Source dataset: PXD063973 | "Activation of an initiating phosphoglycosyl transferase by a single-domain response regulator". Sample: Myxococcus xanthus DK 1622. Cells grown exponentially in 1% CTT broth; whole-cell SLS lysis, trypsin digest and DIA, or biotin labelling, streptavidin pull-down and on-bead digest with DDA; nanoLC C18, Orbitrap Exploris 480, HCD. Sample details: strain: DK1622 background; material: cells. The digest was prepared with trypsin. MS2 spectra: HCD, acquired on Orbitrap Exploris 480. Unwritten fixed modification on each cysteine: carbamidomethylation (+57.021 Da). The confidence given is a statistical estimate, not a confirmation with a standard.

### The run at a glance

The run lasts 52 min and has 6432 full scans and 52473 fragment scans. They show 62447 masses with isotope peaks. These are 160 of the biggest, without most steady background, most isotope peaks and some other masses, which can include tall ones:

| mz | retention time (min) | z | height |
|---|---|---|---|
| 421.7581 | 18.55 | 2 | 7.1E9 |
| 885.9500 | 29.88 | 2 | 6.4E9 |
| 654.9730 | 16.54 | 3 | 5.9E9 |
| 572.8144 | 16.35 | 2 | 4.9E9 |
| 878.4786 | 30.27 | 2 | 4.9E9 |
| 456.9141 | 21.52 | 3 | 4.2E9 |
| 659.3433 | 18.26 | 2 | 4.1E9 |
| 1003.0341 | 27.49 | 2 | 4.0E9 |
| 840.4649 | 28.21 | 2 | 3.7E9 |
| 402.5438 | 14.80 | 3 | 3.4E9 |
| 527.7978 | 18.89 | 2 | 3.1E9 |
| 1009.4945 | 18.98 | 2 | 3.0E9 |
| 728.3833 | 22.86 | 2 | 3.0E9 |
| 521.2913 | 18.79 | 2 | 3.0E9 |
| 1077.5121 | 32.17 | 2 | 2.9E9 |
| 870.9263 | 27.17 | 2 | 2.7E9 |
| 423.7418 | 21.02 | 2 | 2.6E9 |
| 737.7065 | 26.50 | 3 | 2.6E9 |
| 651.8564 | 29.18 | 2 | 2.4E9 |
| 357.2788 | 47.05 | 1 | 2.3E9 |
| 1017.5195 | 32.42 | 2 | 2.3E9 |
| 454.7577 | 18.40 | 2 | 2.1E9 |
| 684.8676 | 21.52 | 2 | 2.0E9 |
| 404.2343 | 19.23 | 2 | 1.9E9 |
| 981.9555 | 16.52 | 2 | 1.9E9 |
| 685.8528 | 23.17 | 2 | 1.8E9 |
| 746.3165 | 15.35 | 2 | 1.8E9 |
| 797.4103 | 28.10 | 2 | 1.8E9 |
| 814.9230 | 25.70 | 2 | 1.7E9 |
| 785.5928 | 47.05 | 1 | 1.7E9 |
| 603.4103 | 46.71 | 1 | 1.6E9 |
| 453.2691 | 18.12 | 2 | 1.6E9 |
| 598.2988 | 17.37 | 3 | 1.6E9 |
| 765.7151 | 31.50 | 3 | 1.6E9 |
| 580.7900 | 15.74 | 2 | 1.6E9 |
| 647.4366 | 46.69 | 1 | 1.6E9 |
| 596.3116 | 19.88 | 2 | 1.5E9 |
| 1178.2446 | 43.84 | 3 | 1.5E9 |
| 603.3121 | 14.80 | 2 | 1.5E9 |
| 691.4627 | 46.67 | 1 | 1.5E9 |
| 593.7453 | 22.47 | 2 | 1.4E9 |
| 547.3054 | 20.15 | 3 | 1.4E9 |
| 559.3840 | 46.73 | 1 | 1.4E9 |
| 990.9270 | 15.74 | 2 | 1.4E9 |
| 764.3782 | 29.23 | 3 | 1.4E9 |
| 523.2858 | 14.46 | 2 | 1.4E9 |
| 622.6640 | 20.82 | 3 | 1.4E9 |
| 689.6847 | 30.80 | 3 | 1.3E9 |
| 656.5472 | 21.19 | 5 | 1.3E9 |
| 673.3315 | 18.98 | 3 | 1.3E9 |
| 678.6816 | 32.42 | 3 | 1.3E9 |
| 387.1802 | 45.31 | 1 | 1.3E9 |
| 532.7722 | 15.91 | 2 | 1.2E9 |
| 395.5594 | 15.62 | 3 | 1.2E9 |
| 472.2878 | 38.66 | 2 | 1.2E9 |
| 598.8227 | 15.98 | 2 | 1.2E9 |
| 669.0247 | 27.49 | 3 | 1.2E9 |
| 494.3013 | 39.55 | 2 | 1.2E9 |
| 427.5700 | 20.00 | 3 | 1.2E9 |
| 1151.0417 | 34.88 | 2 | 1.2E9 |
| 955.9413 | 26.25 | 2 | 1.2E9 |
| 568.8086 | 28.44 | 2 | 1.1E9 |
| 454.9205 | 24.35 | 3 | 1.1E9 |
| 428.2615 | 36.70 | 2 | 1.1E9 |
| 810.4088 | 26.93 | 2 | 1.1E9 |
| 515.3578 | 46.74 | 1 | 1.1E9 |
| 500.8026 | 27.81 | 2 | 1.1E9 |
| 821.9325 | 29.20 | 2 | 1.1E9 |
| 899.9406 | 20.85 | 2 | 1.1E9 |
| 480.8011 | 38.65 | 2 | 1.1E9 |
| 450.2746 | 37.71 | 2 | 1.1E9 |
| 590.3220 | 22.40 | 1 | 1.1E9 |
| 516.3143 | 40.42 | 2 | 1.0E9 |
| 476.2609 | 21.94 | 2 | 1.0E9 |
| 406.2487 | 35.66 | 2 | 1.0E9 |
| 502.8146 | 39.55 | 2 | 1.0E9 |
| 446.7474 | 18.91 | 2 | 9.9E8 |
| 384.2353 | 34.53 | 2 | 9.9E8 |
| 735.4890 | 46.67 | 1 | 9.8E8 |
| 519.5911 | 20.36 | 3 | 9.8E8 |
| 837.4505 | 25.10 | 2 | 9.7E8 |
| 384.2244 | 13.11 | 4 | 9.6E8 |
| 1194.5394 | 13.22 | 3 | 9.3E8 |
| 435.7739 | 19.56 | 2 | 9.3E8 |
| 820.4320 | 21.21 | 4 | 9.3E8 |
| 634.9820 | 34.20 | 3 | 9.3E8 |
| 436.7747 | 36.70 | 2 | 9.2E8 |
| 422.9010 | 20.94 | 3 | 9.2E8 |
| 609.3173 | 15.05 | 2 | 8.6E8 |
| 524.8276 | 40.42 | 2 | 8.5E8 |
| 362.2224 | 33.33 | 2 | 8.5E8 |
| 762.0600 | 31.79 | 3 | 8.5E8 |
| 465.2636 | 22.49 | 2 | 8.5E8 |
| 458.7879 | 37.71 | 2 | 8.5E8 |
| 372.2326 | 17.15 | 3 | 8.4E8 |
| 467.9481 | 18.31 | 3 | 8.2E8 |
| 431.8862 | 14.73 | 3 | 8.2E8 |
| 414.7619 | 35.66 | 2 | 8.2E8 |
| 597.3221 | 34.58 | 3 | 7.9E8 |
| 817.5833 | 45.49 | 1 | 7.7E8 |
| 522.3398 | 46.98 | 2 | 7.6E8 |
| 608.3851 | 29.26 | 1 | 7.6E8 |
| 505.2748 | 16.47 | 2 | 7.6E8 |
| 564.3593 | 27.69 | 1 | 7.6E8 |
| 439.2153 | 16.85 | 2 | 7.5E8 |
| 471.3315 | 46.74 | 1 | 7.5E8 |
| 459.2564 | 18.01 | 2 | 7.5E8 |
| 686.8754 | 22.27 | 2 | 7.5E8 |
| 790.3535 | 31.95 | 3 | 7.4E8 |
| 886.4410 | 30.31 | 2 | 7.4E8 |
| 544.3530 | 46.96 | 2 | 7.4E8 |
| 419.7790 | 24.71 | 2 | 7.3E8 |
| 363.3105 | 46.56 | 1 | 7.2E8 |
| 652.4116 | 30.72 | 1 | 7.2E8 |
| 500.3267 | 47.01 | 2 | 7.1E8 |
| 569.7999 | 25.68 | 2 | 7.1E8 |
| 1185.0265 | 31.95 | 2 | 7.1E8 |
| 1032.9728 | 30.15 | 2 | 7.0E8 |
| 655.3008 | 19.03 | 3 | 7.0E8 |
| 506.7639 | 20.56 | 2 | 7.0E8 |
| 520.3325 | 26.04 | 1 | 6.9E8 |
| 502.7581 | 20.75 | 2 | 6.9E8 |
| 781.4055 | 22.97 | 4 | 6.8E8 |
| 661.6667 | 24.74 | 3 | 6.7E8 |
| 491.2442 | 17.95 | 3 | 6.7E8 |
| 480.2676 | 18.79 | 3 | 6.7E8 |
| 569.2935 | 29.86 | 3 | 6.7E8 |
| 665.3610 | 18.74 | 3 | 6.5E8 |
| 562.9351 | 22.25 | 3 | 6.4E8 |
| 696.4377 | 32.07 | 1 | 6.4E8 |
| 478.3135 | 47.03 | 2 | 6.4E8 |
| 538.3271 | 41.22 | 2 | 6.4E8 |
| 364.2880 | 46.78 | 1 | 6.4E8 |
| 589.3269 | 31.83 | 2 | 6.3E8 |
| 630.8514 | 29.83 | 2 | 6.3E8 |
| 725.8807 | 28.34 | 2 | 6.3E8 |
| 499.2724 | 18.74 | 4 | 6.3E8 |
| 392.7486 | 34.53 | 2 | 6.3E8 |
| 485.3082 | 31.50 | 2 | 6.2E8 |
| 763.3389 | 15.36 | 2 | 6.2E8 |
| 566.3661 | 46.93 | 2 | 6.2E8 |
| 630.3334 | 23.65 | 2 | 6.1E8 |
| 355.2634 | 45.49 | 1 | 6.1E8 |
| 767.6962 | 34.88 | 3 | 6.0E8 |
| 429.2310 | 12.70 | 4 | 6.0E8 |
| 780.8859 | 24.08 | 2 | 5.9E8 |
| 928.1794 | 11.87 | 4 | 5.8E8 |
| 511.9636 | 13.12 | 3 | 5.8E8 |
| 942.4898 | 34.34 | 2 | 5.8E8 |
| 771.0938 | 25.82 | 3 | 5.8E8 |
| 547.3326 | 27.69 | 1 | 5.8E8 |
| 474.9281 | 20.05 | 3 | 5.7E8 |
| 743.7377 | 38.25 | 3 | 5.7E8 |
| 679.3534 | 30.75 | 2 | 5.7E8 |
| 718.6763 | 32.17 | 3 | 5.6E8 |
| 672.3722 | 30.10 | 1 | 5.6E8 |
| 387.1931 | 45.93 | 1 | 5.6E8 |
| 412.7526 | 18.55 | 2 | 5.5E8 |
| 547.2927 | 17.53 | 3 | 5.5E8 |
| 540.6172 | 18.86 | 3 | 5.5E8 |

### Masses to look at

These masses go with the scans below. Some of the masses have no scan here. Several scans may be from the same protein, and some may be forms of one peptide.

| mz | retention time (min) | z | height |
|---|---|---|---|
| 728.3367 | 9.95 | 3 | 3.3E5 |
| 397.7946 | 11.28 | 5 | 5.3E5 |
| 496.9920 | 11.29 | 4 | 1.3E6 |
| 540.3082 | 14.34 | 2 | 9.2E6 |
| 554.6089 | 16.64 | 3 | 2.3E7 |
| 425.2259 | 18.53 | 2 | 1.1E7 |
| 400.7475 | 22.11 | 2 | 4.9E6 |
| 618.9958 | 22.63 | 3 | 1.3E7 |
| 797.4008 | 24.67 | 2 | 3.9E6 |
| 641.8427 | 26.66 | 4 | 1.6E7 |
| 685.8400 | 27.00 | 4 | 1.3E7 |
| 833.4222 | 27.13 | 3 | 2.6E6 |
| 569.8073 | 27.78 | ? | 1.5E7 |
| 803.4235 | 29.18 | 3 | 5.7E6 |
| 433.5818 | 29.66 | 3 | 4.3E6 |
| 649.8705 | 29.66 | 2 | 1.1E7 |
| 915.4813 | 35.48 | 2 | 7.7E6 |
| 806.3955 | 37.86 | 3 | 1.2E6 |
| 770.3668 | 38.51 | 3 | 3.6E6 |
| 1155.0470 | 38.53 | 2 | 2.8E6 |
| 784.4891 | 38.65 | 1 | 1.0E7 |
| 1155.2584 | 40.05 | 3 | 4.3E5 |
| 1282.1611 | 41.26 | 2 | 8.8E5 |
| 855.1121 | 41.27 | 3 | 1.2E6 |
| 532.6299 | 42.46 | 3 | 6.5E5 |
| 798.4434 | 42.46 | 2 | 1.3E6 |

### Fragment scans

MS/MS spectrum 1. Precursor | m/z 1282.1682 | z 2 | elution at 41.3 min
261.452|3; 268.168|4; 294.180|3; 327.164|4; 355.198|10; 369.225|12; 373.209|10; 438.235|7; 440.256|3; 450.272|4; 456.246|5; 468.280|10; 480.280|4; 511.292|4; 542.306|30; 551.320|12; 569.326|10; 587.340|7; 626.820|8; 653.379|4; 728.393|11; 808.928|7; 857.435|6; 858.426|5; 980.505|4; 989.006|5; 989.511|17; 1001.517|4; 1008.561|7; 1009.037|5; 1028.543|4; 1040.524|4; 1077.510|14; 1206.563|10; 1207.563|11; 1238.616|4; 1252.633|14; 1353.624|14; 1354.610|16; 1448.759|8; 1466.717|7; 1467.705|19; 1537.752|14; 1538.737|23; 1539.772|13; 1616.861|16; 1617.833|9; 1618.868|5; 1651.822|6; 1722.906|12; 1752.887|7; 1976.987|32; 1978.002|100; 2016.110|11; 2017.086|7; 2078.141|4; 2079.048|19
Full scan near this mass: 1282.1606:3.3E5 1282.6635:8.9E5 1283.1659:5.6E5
Match: ASITLTPQTLALFEGYEWPGNVR (confidence 0.90)
From: Sigma-54 dependent transcriptional regulator, Fis family (MXAN_4899, Q1D2R7)
Fragment ions:
542.306,y5+
728.393,y6+
857.435,y7+
1077.510,y9+
1206.563,y10+
1353.624,y11+
1466.717,y12+
1537.752,y13+
1976.987,y17+
989.006,y17++
373.209,b4+
587.340,b6+
355.198,b4-H2O+
468.280,b5-H2O+
569.326,b6-H2O+
1008.561,b10-H2O+
511.292,int(PQTLA)
1207.563,y10+ isotope

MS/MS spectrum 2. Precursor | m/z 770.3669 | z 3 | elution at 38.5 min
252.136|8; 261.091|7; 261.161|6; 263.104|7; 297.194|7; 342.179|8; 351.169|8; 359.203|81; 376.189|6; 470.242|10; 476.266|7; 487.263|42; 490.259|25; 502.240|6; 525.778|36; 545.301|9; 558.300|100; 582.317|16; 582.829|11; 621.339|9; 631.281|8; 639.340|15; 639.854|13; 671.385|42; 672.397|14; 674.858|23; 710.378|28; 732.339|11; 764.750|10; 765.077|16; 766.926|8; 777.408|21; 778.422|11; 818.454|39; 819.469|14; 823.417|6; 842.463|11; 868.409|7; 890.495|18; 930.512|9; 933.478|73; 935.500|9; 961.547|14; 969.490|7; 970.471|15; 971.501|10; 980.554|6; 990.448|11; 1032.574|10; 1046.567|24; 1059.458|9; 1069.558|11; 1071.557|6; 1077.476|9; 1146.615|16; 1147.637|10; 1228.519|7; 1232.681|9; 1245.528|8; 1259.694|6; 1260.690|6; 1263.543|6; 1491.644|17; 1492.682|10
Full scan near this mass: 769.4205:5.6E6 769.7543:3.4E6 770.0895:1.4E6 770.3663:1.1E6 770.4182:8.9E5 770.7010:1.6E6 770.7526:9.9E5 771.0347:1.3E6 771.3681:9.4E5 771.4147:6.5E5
Match: GALMEETGNSSWLDFLAQPSR (confidence 0.90)
From: Sigma-54 dependent transcriptional regulator, Fis family (MXAN_4899, Q1D2R7)
Fragment ions:
359.203,y3+
487.263,y4+
558.300,y5+
671.385,y6+
818.454,y7+
933.478,y8+
1046.567,y9+
631.281,b6+
1263.543,b12+
1491.644,b14+
342.179,y3-NH3+
1245.528,b12-H2O+
261.091,int(ME)
261.161,int(FL)
263.104,int(DF)
376.189,int(LDF)

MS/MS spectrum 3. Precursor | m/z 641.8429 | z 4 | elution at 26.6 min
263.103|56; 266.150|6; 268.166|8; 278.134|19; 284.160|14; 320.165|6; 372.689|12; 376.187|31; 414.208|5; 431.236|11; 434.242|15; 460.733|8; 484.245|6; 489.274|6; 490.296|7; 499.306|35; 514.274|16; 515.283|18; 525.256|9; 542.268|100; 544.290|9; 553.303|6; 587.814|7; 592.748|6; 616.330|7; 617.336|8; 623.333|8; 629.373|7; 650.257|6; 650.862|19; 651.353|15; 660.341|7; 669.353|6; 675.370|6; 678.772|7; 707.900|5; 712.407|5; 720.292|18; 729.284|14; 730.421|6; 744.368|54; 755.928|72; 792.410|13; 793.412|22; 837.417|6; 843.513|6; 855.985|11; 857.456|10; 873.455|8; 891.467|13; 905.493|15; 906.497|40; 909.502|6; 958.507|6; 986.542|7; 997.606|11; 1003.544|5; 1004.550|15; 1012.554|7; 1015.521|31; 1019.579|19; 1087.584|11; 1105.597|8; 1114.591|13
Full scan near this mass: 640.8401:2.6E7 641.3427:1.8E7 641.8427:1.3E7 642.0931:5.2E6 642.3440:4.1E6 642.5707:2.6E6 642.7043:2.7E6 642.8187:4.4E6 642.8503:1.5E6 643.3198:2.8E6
Match: RAEGQPPTTQVATLVGTLPYHEAK (confidence 0.90)
From: Sigma-54 dependent transcriptional regulator, Fis family (MXAN_4899, Q1D2R7)
Fragment ions:
484.245,y4+
744.368,y6+
372.689,y6++
857.456,y7+
958.507,y8+
1015.521,y9+
1114.591,y10+
414.208,b4+
542.268,b5+
320.165,b6++
837.417,b8+
669.353,b13++
906.497,y17-NH3++
1003.544,y19-NH3++
460.733,b9-H2O++
525.256,b10-NH3++
660.341,b13-H2O++
514.274,a5+
Probably co-isolated: DFIIKDGTITSA (2+), giving b2+ 263.103, y3+ 278.134, b3+ 376.187, b4+ 489.274, y8+ 792.410, y9+ 905.493

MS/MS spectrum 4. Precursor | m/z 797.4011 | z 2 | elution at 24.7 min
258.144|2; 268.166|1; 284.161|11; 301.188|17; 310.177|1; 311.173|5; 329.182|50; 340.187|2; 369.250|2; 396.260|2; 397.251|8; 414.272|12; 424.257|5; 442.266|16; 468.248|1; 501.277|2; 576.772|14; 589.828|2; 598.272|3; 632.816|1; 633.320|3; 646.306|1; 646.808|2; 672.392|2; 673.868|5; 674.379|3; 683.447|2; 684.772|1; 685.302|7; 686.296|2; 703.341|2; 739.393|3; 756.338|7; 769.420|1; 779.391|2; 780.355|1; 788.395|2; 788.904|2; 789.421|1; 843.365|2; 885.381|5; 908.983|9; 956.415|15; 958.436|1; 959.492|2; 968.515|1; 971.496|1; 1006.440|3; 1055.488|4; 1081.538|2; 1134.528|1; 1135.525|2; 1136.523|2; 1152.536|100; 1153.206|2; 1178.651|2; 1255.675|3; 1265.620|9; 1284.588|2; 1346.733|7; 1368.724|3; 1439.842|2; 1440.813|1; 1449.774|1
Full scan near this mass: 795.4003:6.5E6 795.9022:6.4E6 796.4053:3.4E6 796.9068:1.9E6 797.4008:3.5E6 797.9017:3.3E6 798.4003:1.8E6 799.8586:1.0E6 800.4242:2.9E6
Match: SGALLPVAEASCQYK (confidence 0.99)
From: Thioesterase family protein (MXAN_4456, Q1D3Z6)
Fragment ions:
310.177,y2+
598.272,y4+
685.302,y5+
756.338,y6+
885.381,y7+
956.415,y8+
1055.488,y9+
1152.536,y10+
576.772,y10++
1265.620,y11+
633.320,y11++
329.182,b4+
442.266,b5+
1134.528,y10-H2O+
1135.525,y10-NH3+
311.173,b4-H2O+
424.257,b5-H2O+
301.188,a4+
414.272,a5+
788.395,parent-H2O++
268.166,int(PVA)
468.248,int(PVAEA)
1136.523,y10-NH3+ isotope

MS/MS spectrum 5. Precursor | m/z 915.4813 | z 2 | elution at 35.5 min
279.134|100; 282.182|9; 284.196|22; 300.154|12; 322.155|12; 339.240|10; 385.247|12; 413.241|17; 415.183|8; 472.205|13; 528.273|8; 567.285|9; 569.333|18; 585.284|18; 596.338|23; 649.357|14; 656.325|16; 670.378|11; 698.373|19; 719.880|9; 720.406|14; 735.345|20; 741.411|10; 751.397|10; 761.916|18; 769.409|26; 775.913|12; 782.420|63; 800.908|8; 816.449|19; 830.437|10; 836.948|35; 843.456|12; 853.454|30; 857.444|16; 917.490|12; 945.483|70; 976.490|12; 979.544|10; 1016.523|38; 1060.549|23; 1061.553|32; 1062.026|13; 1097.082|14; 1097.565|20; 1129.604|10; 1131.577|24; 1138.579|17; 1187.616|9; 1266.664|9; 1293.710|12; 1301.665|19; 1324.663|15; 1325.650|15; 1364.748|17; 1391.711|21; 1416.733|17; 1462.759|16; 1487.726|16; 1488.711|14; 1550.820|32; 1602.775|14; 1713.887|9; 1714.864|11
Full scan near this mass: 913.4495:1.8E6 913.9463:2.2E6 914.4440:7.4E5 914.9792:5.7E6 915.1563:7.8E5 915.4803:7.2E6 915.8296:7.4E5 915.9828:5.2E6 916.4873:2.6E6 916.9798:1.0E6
Match: no peptide assigned

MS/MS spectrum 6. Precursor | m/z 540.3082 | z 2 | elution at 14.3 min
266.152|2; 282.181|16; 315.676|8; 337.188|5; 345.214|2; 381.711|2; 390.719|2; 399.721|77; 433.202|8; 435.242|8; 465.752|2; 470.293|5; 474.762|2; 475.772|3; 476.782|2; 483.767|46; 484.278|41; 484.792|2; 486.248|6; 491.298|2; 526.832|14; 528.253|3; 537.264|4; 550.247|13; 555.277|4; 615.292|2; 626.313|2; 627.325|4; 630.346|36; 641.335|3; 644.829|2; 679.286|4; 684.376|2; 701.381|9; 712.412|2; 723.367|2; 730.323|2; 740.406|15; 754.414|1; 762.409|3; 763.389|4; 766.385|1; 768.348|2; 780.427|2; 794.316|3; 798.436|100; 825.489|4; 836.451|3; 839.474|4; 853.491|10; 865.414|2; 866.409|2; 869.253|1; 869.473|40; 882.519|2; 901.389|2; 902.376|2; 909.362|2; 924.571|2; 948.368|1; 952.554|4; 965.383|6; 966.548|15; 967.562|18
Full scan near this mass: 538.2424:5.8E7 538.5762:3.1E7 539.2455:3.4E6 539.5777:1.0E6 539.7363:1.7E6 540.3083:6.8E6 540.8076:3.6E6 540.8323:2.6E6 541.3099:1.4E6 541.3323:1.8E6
Match: IPAPAPTSTPK (confidence 0.99)
From: PspA (MXAN_1890, Q1DB38)
Fragment ions:
345.214,y3+
630.346,y6+
315.676,y6++
701.381,y7+
798.436,y8+
399.721,y8++
869.473,y9+
435.242,y9++
483.767,y10++
282.181,b3+
836.451,b9+
780.427,y8-H2O+
390.719,y8-H2O++
474.762,y10-H2O++
266.152,int(PAP)
337.188,int(PAPA)
555.277,int(PAPTST)
Probably co-isolated: LGNDEPM[Oxidation]MR (2+), giving y4+ 550.247, y5+ 679.286, y6+ 794.316, y8+ 965.383

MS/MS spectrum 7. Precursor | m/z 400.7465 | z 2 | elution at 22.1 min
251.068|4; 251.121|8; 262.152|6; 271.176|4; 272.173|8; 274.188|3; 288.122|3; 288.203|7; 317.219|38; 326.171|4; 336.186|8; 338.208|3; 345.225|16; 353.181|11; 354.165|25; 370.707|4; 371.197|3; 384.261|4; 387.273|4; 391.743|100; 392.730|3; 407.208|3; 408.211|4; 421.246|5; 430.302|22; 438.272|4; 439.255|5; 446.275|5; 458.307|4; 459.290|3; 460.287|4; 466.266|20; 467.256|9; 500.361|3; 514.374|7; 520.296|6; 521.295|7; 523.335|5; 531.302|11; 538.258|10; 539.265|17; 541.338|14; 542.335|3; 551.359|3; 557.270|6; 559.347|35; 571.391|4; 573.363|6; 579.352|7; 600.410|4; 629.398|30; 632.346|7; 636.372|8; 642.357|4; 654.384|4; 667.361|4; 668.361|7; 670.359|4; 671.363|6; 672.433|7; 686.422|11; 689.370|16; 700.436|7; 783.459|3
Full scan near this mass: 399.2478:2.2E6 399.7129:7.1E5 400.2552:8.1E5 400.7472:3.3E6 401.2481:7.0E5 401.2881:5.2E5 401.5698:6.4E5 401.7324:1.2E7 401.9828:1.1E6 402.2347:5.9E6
Match: QLELLGK (confidence 0.85) / another sequence or form (confidence 0.15)
From: PspA (MXAN_1890, Q1DB38)
Fragment ions:
317.219,y3+
430.302,y4+
559.347,y5+
672.433,y6+
371.197,b3+
654.384,b6+
541.338,y5-H2O+
271.176,y5-H2O++
353.181,b3-H2O+
354.165,b3-NH3+
466.266,b4-H2O+
467.256,b4-NH3+
579.352,b5-H2O+
636.372,b6-H2O+
391.743,parent-H2O++
Probably co-isolated: LGELLVR (2+), giving y2+ 274.188, y3+ 387.273, y4+ 500.361, y5+ 629.398, y6+ 686.422

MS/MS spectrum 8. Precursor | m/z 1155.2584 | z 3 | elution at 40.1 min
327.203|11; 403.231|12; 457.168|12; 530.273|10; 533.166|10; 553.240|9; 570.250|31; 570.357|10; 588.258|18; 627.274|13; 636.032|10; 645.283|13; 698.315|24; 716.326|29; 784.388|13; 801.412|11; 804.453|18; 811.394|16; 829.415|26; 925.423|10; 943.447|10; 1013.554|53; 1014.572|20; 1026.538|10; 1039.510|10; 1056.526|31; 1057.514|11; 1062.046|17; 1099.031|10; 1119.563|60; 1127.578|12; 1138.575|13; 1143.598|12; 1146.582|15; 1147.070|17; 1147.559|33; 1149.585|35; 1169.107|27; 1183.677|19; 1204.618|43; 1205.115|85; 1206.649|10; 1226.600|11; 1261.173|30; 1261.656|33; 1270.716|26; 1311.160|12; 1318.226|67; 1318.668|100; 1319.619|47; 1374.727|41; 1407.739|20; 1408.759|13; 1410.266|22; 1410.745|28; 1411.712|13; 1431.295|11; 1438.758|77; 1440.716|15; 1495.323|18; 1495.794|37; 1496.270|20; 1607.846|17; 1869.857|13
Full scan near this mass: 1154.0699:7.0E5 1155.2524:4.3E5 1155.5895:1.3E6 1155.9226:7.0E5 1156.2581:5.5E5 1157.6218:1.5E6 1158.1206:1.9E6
Match: ASGDGSLGAINLAVDACNAVSLHSGLPISVVDLDR (confidence 0.90)
From: B3/B4 tRNA-binding domain-containing protein (MXAN_0621, Q1DEN4)
Fragment ions:
403.231,y3+
1013.554,y9+
1183.677,y11+
1270.716,y12+
1407.739,y13+
1607.846,y15+
804.453,y15++
1026.538,y19++
1062.046,y20++
1119.563,y21++
1169.107,y22++
1204.618,y23++
1261.173,y24++
1374.727,y26++
1410.266,y27++
1438.758,y28++
588.258,b7+
645.283,b8+
716.326,b9+
829.415,b10+
943.447,b11+
1056.526,b12+
1127.578,b13+
457.168,b6-H2O+
570.250,b7-H2O+
627.274,b8-H2O+
698.315,b9-H2O+
811.394,b10-H2O+
925.423,b11-H2O+
1039.510,b12-NH3+
801.412,a10+
1149.585,parent-NH3+++
1205.115,y23++ isotope

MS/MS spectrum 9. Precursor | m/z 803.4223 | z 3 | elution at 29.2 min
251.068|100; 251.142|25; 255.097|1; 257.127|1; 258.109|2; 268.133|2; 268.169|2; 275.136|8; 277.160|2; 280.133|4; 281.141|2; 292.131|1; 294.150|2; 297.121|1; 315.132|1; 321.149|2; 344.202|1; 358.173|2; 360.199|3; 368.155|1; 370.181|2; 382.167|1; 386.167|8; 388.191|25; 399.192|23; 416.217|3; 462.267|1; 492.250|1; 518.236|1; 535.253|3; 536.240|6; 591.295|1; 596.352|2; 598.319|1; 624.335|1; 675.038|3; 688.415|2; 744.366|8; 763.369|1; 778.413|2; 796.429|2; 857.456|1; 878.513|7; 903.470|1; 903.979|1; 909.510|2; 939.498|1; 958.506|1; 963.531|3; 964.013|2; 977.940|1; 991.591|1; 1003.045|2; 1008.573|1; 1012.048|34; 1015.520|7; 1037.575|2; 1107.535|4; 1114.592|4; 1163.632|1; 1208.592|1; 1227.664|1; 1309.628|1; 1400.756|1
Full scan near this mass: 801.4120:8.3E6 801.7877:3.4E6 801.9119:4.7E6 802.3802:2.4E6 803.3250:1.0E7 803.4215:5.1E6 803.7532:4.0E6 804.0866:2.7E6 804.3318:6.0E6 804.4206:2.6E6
Against scan 3, this peptide measures about 156.10 Da lighter. The peaks in common include scan 3's y6+, y7+, y8+, y9+ and y10+. Moved by the same mass: scan 3's b4+ to 258.109 (b3+ here), b5+ to 386.167 (b4+ here).
Match: AEGQPPTTQVATLVGTLPYHEAK (confidence 0.90)
From: Sigma-54 dependent transcriptional regulator, Fis family (MXAN_4899, Q1D2R7)
Fragment ions:
744.366,y6+
857.456,y7+
958.506,y8+
1015.520,y9+
1114.592,y10+
1227.664,y11+
963.531,y18++
1012.048,y19++
258.109,b3+
386.167,b4+
1003.045,y19-H2O++
368.155,b4-H2O+
358.173,a4+
297.121,int(EGQ-H2O)
315.132,int(EGQ)
598.319,int(PTTQVA)
624.335,int(PPTTQV)

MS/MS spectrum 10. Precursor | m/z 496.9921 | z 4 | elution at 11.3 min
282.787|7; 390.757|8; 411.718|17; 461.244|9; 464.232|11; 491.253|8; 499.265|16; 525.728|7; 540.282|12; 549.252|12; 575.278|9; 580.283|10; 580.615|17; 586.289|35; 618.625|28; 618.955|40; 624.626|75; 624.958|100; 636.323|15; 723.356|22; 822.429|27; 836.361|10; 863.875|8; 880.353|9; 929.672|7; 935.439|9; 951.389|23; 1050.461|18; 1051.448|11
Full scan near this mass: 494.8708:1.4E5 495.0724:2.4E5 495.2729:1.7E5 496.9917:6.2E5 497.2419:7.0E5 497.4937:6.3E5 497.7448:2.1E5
Match: IDNRYDESAVVSHSQHK (confidence 0.99)
From: Thymidine kinase (tdk, Q1D297)
Fragment ions:
636.323,y5+
723.356,y6+
822.429,y7+
411.718,y7++
461.244,y8++
540.282,y10++
586.289,y15+++
624.626,y16+++
499.265,b4+
624.958,y16+++ isotope

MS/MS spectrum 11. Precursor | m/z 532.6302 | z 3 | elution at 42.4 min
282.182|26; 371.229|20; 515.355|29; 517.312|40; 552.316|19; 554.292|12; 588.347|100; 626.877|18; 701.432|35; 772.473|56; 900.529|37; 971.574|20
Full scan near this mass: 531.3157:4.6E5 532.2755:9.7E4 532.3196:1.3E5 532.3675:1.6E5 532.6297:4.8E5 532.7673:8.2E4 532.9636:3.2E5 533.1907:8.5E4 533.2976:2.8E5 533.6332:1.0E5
Match: DDLPALAQALAQTLR (confidence 0.99)
From: Sigma-54 dependent transcriptional regulator, Fis family (MXAN_4899, Q1D2R7)
Fragment ions:
517.312,y4+
588.347,y5+
701.432,y6+
772.473,y7+
900.529,y8+
971.574,y9+
626.877,y12++
282.182,int(LPA)
552.316,int(PALAQA)

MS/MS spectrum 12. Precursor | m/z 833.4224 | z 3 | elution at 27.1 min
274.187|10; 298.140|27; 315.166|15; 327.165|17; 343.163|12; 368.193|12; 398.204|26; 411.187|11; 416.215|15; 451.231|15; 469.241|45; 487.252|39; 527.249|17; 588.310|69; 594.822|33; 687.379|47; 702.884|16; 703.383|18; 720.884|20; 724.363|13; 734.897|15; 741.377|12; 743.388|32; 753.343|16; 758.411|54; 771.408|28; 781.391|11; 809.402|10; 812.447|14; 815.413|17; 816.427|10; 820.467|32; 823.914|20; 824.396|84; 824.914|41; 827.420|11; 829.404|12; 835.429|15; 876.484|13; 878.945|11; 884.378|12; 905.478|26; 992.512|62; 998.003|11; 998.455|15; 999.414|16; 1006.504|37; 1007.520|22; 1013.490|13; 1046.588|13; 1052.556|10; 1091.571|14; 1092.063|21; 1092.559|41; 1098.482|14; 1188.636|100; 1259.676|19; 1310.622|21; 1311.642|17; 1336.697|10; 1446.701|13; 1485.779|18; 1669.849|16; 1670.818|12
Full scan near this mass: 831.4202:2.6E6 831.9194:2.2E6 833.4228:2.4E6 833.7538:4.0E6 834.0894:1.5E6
Match: TATAAAPSASPSPEAPVSFAVGQEVR (confidence 0.99)
From: PspA (MXAN_1890, Q1DB38)
Fragment ions:
274.187,y2+
588.310,y5+
687.379,y6+
758.411,y7+
905.478,y8+
992.512,y9+
1091.571,y10+
1188.636,y11+
594.822,y11++
1259.676,y12+
1485.779,y14+
743.388,y14++
1669.849,y16+
835.429,y16++
878.945,y17++
1006.504,y20++
416.215,b5+
487.252,b6+
829.404,b10+
1013.490,b12+
1310.622,b15+
998.003,y20-NH3++
327.165,b4-H2O+
398.204,b5-H2O+
469.241,b6-H2O+
724.363,b9-H2O+
827.420,parent-H2O+++
298.140,int(PEA)
315.166,int(ATAA)
343.163,int(PSAS)
411.187,int(PSPE)
527.249,int(PSASPS)

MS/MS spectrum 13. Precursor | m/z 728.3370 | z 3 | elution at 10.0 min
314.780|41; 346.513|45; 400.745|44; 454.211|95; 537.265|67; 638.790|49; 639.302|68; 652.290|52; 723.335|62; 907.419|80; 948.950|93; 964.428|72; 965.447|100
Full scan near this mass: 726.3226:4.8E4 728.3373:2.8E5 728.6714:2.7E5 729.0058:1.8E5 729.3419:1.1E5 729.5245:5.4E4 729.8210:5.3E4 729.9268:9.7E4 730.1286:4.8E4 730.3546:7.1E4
Match: ESAPAQHVSPSQGPSADSSSTR (confidence 0.90)
From: CapA family protein (MXAN_0010, Q1DGC9)
Fragment ions:
537.265,y5+
652.290,y6+
723.335,y7+
964.428,y10+
907.419,b9+
454.211,b9++
638.790,b13++

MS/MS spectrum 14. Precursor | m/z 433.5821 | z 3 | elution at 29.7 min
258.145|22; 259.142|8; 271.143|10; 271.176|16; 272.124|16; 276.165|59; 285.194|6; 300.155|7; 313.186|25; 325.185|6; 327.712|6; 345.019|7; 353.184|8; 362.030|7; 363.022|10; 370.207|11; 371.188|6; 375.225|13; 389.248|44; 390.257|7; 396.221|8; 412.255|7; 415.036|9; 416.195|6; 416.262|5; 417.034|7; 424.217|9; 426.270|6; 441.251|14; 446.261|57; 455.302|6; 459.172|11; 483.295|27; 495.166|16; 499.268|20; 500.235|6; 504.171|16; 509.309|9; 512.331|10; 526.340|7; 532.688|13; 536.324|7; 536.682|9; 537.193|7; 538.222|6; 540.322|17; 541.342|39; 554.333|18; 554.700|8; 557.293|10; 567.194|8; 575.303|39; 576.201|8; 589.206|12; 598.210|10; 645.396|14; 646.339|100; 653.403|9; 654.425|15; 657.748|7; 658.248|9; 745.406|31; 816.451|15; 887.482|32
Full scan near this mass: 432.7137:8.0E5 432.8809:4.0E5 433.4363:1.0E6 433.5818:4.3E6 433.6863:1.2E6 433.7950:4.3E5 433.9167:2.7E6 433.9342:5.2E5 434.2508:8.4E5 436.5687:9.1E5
Match: GIIQAAVAEAVEK (confidence 0.99)
From: PspA (MXAN_1890, Q1DB38)
Fragment ions:
375.225,y3+
446.261,y4+
575.303,y5+
646.339,y6+
745.406,y7+
816.451,y8+
887.482,y9+
412.255,b4+
483.295,b5+
554.333,b6+
653.403,b7+
258.145,y2-H2O+
557.293,y5-H2O+
499.268,y10-H2O++
536.324,b6-H2O+
455.302,a5+
271.143,int(QAA)
272.124,int(AEA)
300.155,int(VAE)
313.186,int(IQA)
370.207,int(QAAV)
426.270,int(IIQA)

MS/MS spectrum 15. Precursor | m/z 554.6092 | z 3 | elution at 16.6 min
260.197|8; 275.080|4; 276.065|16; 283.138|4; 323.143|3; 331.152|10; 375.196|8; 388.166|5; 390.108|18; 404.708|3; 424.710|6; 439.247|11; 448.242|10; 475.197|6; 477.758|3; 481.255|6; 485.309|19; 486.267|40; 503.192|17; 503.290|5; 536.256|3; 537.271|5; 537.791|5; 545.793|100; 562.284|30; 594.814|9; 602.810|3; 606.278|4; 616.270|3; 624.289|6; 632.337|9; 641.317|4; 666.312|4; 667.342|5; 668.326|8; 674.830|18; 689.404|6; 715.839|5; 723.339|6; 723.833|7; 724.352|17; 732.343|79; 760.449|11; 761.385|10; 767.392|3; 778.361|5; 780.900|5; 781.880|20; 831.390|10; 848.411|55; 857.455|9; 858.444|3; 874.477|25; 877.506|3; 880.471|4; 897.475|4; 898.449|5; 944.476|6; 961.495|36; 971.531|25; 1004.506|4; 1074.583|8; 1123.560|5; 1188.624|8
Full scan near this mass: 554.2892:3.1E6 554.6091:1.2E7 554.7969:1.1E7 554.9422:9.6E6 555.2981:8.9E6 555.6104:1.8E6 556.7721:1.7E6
Match: VVDCNLISEEKAER (confidence 0.99)
From: Sigma-54 dependent transcriptional regulator, Fis family (MXAN_4899, Q1D2R7)
Fragment ions:
375.196,y3+
503.290,y4+
632.337,y5+
761.385,y6+
848.411,y7+
424.710,y7++
961.495,y8+
481.255,y8++
1074.583,y9+
537.791,y9++
1188.624,y10+
594.814,y10++
674.830,y11++
732.343,y12++
781.880,y13++
486.267,y4-NH3+
831.390,y7-NH3+
944.476,y8-NH3+
666.312,y11-NH3++
723.339,y12-H2O++
723.833,y12-NH3++
275.080,int(CN)
276.065,int(DC)
388.166,int(CNL)
390.108,int(DCN)
503.192,int(DCNL)
Probably co-isolated: HPNAGFPGALK (2+), giving y2+ 260.197, y5+ 485.309, b6+ 624.289, b8+ 778.361, y9+ 874.477, y10+ 971.531

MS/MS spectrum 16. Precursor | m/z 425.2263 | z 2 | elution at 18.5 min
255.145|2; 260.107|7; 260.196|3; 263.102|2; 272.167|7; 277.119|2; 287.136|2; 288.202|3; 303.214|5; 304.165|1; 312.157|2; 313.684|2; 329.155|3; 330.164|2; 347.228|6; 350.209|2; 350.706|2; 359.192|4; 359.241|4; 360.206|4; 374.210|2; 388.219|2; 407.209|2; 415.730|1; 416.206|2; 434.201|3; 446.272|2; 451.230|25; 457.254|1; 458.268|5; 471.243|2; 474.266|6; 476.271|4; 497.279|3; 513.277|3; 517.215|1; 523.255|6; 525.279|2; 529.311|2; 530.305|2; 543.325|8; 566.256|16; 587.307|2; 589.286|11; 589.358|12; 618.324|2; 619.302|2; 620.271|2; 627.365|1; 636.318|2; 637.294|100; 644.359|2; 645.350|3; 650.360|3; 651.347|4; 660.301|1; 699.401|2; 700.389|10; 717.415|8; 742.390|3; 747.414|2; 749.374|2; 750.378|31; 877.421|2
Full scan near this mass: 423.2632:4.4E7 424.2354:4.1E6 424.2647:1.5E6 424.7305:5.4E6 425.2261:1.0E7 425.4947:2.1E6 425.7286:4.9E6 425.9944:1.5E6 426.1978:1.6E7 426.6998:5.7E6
Match: VLADFER (confidence 0.99)
From: Sigma-54 dependent transcriptional regulator, Fis family (MXAN_4899, Q1D2R7)
Fragment ions:
304.165,y2+
451.230,y3+
566.256,y4+
637.294,y5+
750.378,y6+
287.136,y2-NH3+
434.201,y3-NH3+
620.271,y5-NH3+
263.102,int(DF)
277.119,int(FE)

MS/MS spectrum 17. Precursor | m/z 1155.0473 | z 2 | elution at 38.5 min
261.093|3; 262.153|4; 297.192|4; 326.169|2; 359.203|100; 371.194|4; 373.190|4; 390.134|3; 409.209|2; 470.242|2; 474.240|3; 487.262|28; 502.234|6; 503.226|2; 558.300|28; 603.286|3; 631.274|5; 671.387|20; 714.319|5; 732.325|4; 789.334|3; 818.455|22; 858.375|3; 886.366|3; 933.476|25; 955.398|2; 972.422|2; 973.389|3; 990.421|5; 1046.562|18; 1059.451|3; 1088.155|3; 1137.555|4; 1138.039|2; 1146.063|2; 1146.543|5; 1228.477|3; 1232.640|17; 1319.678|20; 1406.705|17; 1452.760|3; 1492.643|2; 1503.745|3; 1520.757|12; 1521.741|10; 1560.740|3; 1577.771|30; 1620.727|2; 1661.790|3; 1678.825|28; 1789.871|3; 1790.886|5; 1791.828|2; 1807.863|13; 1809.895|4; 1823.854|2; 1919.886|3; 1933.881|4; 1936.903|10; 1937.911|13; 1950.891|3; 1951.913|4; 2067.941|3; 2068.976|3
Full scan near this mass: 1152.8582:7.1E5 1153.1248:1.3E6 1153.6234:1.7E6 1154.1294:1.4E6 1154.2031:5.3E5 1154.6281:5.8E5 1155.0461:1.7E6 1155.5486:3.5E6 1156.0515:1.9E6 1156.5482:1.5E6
The same neutral mass as scan 2, at another charge and at about the same time. Recurring here: scan 2's b6+, y3+, y4+, y5+, y6+, y7+, y8+ and y9+.
Match: GALMEETGNSSWLDFLAQPSR (confidence 0.99)
From: Sigma-54 dependent transcriptional regulator, Fis family (MXAN_4899, Q1D2R7)
Fragment ions:
262.153,y2+
359.203,y3+
487.262,y4+
558.300,y5+
671.387,y6+
818.455,y7+
933.476,y8+
1046.562,y9+
1232.640,y10+
1319.678,y11+
1406.705,y12+
1520.757,y13+
1577.771,y14+
1678.825,y15+
1807.863,y16+
1936.903,y17+
2067.941,y18+
373.190,b4+
502.234,b5+
631.274,b6+
732.325,b7+
990.421,b10+
1950.891,b18+
470.242,y4-NH3+
1560.740,y14-NH3+
1661.790,y15-NH3+
1789.871,y16-H2O+
1919.886,y17-NH3+
714.319,b7-H2O+
886.366,b9-NH3+
973.389,b10-NH3+
1059.451,b11-H2O+
1933.881,b18-NH3+
474.240,a5+
1146.543,parent-NH3++
261.093,int(ME)
390.134,int(MEE)
1790.886,y16-H2O+ isotope
1937.911,y17+ isotope

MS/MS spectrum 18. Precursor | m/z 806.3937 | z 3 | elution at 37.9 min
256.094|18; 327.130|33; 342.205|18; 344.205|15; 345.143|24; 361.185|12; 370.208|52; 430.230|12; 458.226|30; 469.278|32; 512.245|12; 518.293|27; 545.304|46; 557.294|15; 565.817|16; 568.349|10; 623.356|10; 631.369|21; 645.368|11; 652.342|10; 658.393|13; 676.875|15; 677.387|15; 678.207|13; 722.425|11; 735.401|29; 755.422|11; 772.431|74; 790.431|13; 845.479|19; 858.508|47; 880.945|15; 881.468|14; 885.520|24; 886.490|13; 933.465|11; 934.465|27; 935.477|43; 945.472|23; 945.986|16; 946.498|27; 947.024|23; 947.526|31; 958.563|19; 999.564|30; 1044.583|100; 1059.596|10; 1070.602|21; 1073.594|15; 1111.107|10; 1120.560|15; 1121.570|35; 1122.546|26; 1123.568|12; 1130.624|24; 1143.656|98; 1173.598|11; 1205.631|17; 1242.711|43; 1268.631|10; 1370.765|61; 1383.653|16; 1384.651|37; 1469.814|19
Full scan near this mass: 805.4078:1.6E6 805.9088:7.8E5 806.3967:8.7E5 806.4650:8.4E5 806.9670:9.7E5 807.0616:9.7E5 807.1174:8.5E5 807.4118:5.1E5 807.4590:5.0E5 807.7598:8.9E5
Match: DASAIVCATDDDLANLNIALDAR (confidence 0.90)
From: TrkA family protein (MXAN_5903, Q1CZY3)
Fragment ions:
361.185,y3+
545.304,y5+
658.393,y6+
772.431,y7+
885.520,y8+
999.564,y9+
1070.602,y10+
345.143,b4+
458.226,b5+
557.294,b6+
256.094,b3-H2O+
327.130,b4-H2O+
430.230,a5+
Probably co-isolated: LQQVVWNLLSNAVK (2+), giving b3+ 370.208, b4+ 469.278, y5+ 518.293, b5+ 568.349, y8+ 858.508, y9+ 1044.583, y10+ 1143.656

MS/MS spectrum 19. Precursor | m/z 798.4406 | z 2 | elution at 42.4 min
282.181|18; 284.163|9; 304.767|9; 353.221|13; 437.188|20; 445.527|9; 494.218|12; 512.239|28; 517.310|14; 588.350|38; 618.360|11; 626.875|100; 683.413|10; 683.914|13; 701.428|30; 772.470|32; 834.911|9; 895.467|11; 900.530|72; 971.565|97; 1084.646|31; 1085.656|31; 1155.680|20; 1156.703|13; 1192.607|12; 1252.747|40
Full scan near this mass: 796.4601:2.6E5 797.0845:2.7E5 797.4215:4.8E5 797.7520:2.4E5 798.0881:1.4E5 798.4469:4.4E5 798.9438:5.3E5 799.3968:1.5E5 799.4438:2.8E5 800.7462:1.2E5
The same neutral mass as scan 11, in a different charge state and at about the same time. Shared peaks include scan 11's y4+, y5+, y6+, y7+, y8+, y9+ and y12++.
Match: DDLPALAQALAQTLR (confidence 0.99)
From: Sigma-54 dependent transcriptional regulator, Fis family (MXAN_4899, Q1D2R7)
Fragment ions:
517.310,y4+
588.350,y5+
701.428,y6+
772.470,y7+
900.530,y8+
971.565,y9+
1084.646,y10+
1155.680,y11+
1252.747,y12+
626.875,y12++
683.413,y13++
512.239,b5+
895.467,b9+
618.360,y12-NH3++
494.218,b5-H2O+
282.181,int(LPA)
353.221,int(PALA)
683.914,y13++ isotope
1085.656,y10+ isotope

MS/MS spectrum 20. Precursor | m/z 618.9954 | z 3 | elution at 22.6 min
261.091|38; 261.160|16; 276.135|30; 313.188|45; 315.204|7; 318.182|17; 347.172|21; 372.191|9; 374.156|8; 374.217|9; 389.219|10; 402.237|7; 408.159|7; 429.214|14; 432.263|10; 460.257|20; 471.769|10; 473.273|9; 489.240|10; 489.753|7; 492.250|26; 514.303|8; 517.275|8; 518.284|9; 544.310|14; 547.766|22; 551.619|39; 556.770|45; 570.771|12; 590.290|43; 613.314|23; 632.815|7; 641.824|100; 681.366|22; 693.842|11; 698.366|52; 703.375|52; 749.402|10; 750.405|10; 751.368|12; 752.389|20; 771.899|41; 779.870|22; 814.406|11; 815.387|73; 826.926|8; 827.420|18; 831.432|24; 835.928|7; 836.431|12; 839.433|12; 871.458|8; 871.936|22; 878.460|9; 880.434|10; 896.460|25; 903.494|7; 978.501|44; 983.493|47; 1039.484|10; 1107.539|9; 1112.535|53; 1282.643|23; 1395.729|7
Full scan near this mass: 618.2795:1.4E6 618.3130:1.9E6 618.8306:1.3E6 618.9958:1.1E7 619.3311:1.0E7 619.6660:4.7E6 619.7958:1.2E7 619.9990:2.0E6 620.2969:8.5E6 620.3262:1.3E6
Match: IAQFLGIESGSAHAASAPK (confidence 0.99)
From: PspA (MXAN_1890, Q1DB38)
Fragment ions:
315.204,y3+
402.237,y4+
473.273,y5+
544.310,y6+
681.366,y7+
839.433,y9+
896.460,y10+
983.493,y11+
492.250,y11++
1112.535,y12+
556.770,y12++
613.314,y13++
1282.643,y14+
641.824,y14++
1395.729,y15+
698.366,y15++
771.899,y16++
835.928,y17++
313.188,b3+
460.257,b4+
547.766,y12-H2O++
632.815,y14-H2O++
826.926,y17-H2O++
827.420,y17-NH3++
432.263,a4+
261.160,int(FL)
276.135,int(QF)
318.182,int(FLG)
347.172,int(AQF)
389.219,int(QFL)
836.431,y17++ isotope
Probably co-isolated: MEFQLTDAQR (2+), giving b2+ 261.091, y3+ 374.217, b3+ 408.159, y4+ 489.240, y5+ 590.290, y6+ 703.375, y7+ 831.432, y8+ 978.501, y9+ 1107.539

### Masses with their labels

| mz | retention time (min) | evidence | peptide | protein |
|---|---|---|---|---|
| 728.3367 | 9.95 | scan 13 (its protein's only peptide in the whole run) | ESAPAQHVSPSQGPSADSSSTR | CapA family protein (Q1DGC9) (rests on one peptide) |
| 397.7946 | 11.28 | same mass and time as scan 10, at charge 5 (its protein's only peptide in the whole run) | IDNRYDESAVVSHSQHK | tdk (rests on one peptide) |
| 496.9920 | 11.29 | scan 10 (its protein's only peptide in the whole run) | IDNRYDESAVVSHSQHK | tdk (rests on one peptide) |
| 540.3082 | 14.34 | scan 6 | IPAPAPTSTPK | PspA (Q1DB38) |
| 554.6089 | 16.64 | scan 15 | VVDCNLISEEKAER | Sigma-54 dependent transcriptional regulator, Fis family (Q1D2R7) |
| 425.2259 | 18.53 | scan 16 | VLADFER | Sigma-54 dependent transcriptional regulator, Fis family (Q1D2R7) |
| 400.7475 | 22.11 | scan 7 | QLELLGK | PspA (Q1DB38) |
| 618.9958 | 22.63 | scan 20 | IAQFLGIESGSAHAASAPK | PspA (Q1DB38) |
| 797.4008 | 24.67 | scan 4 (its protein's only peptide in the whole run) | SGALLPVAEASCQYK | Thioesterase family protein (Q1D3Z6) (rests on one peptide) |
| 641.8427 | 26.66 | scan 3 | RAEGQPPTTQVATLVGTLPYHEAK | Sigma-54 dependent transcriptional regulator, Fis family (Q1D2R7) |
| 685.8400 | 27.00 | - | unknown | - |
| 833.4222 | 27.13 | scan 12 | TATAAAPSASPSPEAPVSFAVGQEVR | PspA (Q1DB38) |
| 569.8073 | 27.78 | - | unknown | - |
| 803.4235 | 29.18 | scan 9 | AEGQPPTTQVATLVGTLPYHEAK | Sigma-54 dependent transcriptional regulator, Fis family (Q1D2R7) |
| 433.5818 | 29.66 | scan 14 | GIIQAAVAEAVEK | PspA (Q1DB38) |
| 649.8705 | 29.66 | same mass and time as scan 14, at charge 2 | GIIQAAVAEAVEK | PspA (Q1DB38) |
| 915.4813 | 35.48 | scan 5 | unknown | - |
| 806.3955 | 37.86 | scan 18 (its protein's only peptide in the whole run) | DASAIVCATDDDLANLNIALDAR | TrkA family protein (Q1CZY3) (rests on one peptide) |
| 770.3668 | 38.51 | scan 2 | GALMEETGNSSWLDFLAQPSR | Sigma-54 dependent transcriptional regulator, Fis family (Q1D2R7) |
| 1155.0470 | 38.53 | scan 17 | GALMEETGNSSWLDFLAQPSR | Sigma-54 dependent transcriptional regulator, Fis family (Q1D2R7) |
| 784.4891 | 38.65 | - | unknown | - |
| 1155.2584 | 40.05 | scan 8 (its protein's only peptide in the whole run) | ASGDGSLGAINLAVDACNAVSLHSGLPISVVDLDR | B3/B4 tRNA-binding domain-containing protein (Q1DEN4) (rests on one peptide) |
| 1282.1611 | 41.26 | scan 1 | ASITLTPQTLALFEGYEWPGNVR | Sigma-54 dependent transcriptional regulator, Fis family (Q1D2R7) |
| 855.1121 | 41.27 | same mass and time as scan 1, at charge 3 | ASITLTPQTLALFEGYEWPGNVR | Sigma-54 dependent transcriptional regulator, Fis family (Q1D2R7) |
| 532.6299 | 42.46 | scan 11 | DDLPALAQALAQTLR | Sigma-54 dependent transcriptional regulator, Fis family (Q1D2R7) |
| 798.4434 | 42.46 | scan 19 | DDLPALAQALAQTLR | Sigma-54 dependent transcriptional regulator, Fis family (Q1D2R7) |

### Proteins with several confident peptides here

- Scans 1, 2, 3, 9, 11, 15, 16, 17 and 19: 7 peptides of Sigma-54 dependent transcriptional regulator, Fis family (MXAN_4899, Q1D2R7). These scans cover residues 190-203, 310-347, 356-400 and 403-409 of its 459 residues.
- Scans 6, 7, 12, 14 and 20: 5 peptides of PspA (MXAN_1890, Q1DB38). These scans cover residues 7-19, 31-56, 68-78 and 117-142 of its 185 residues.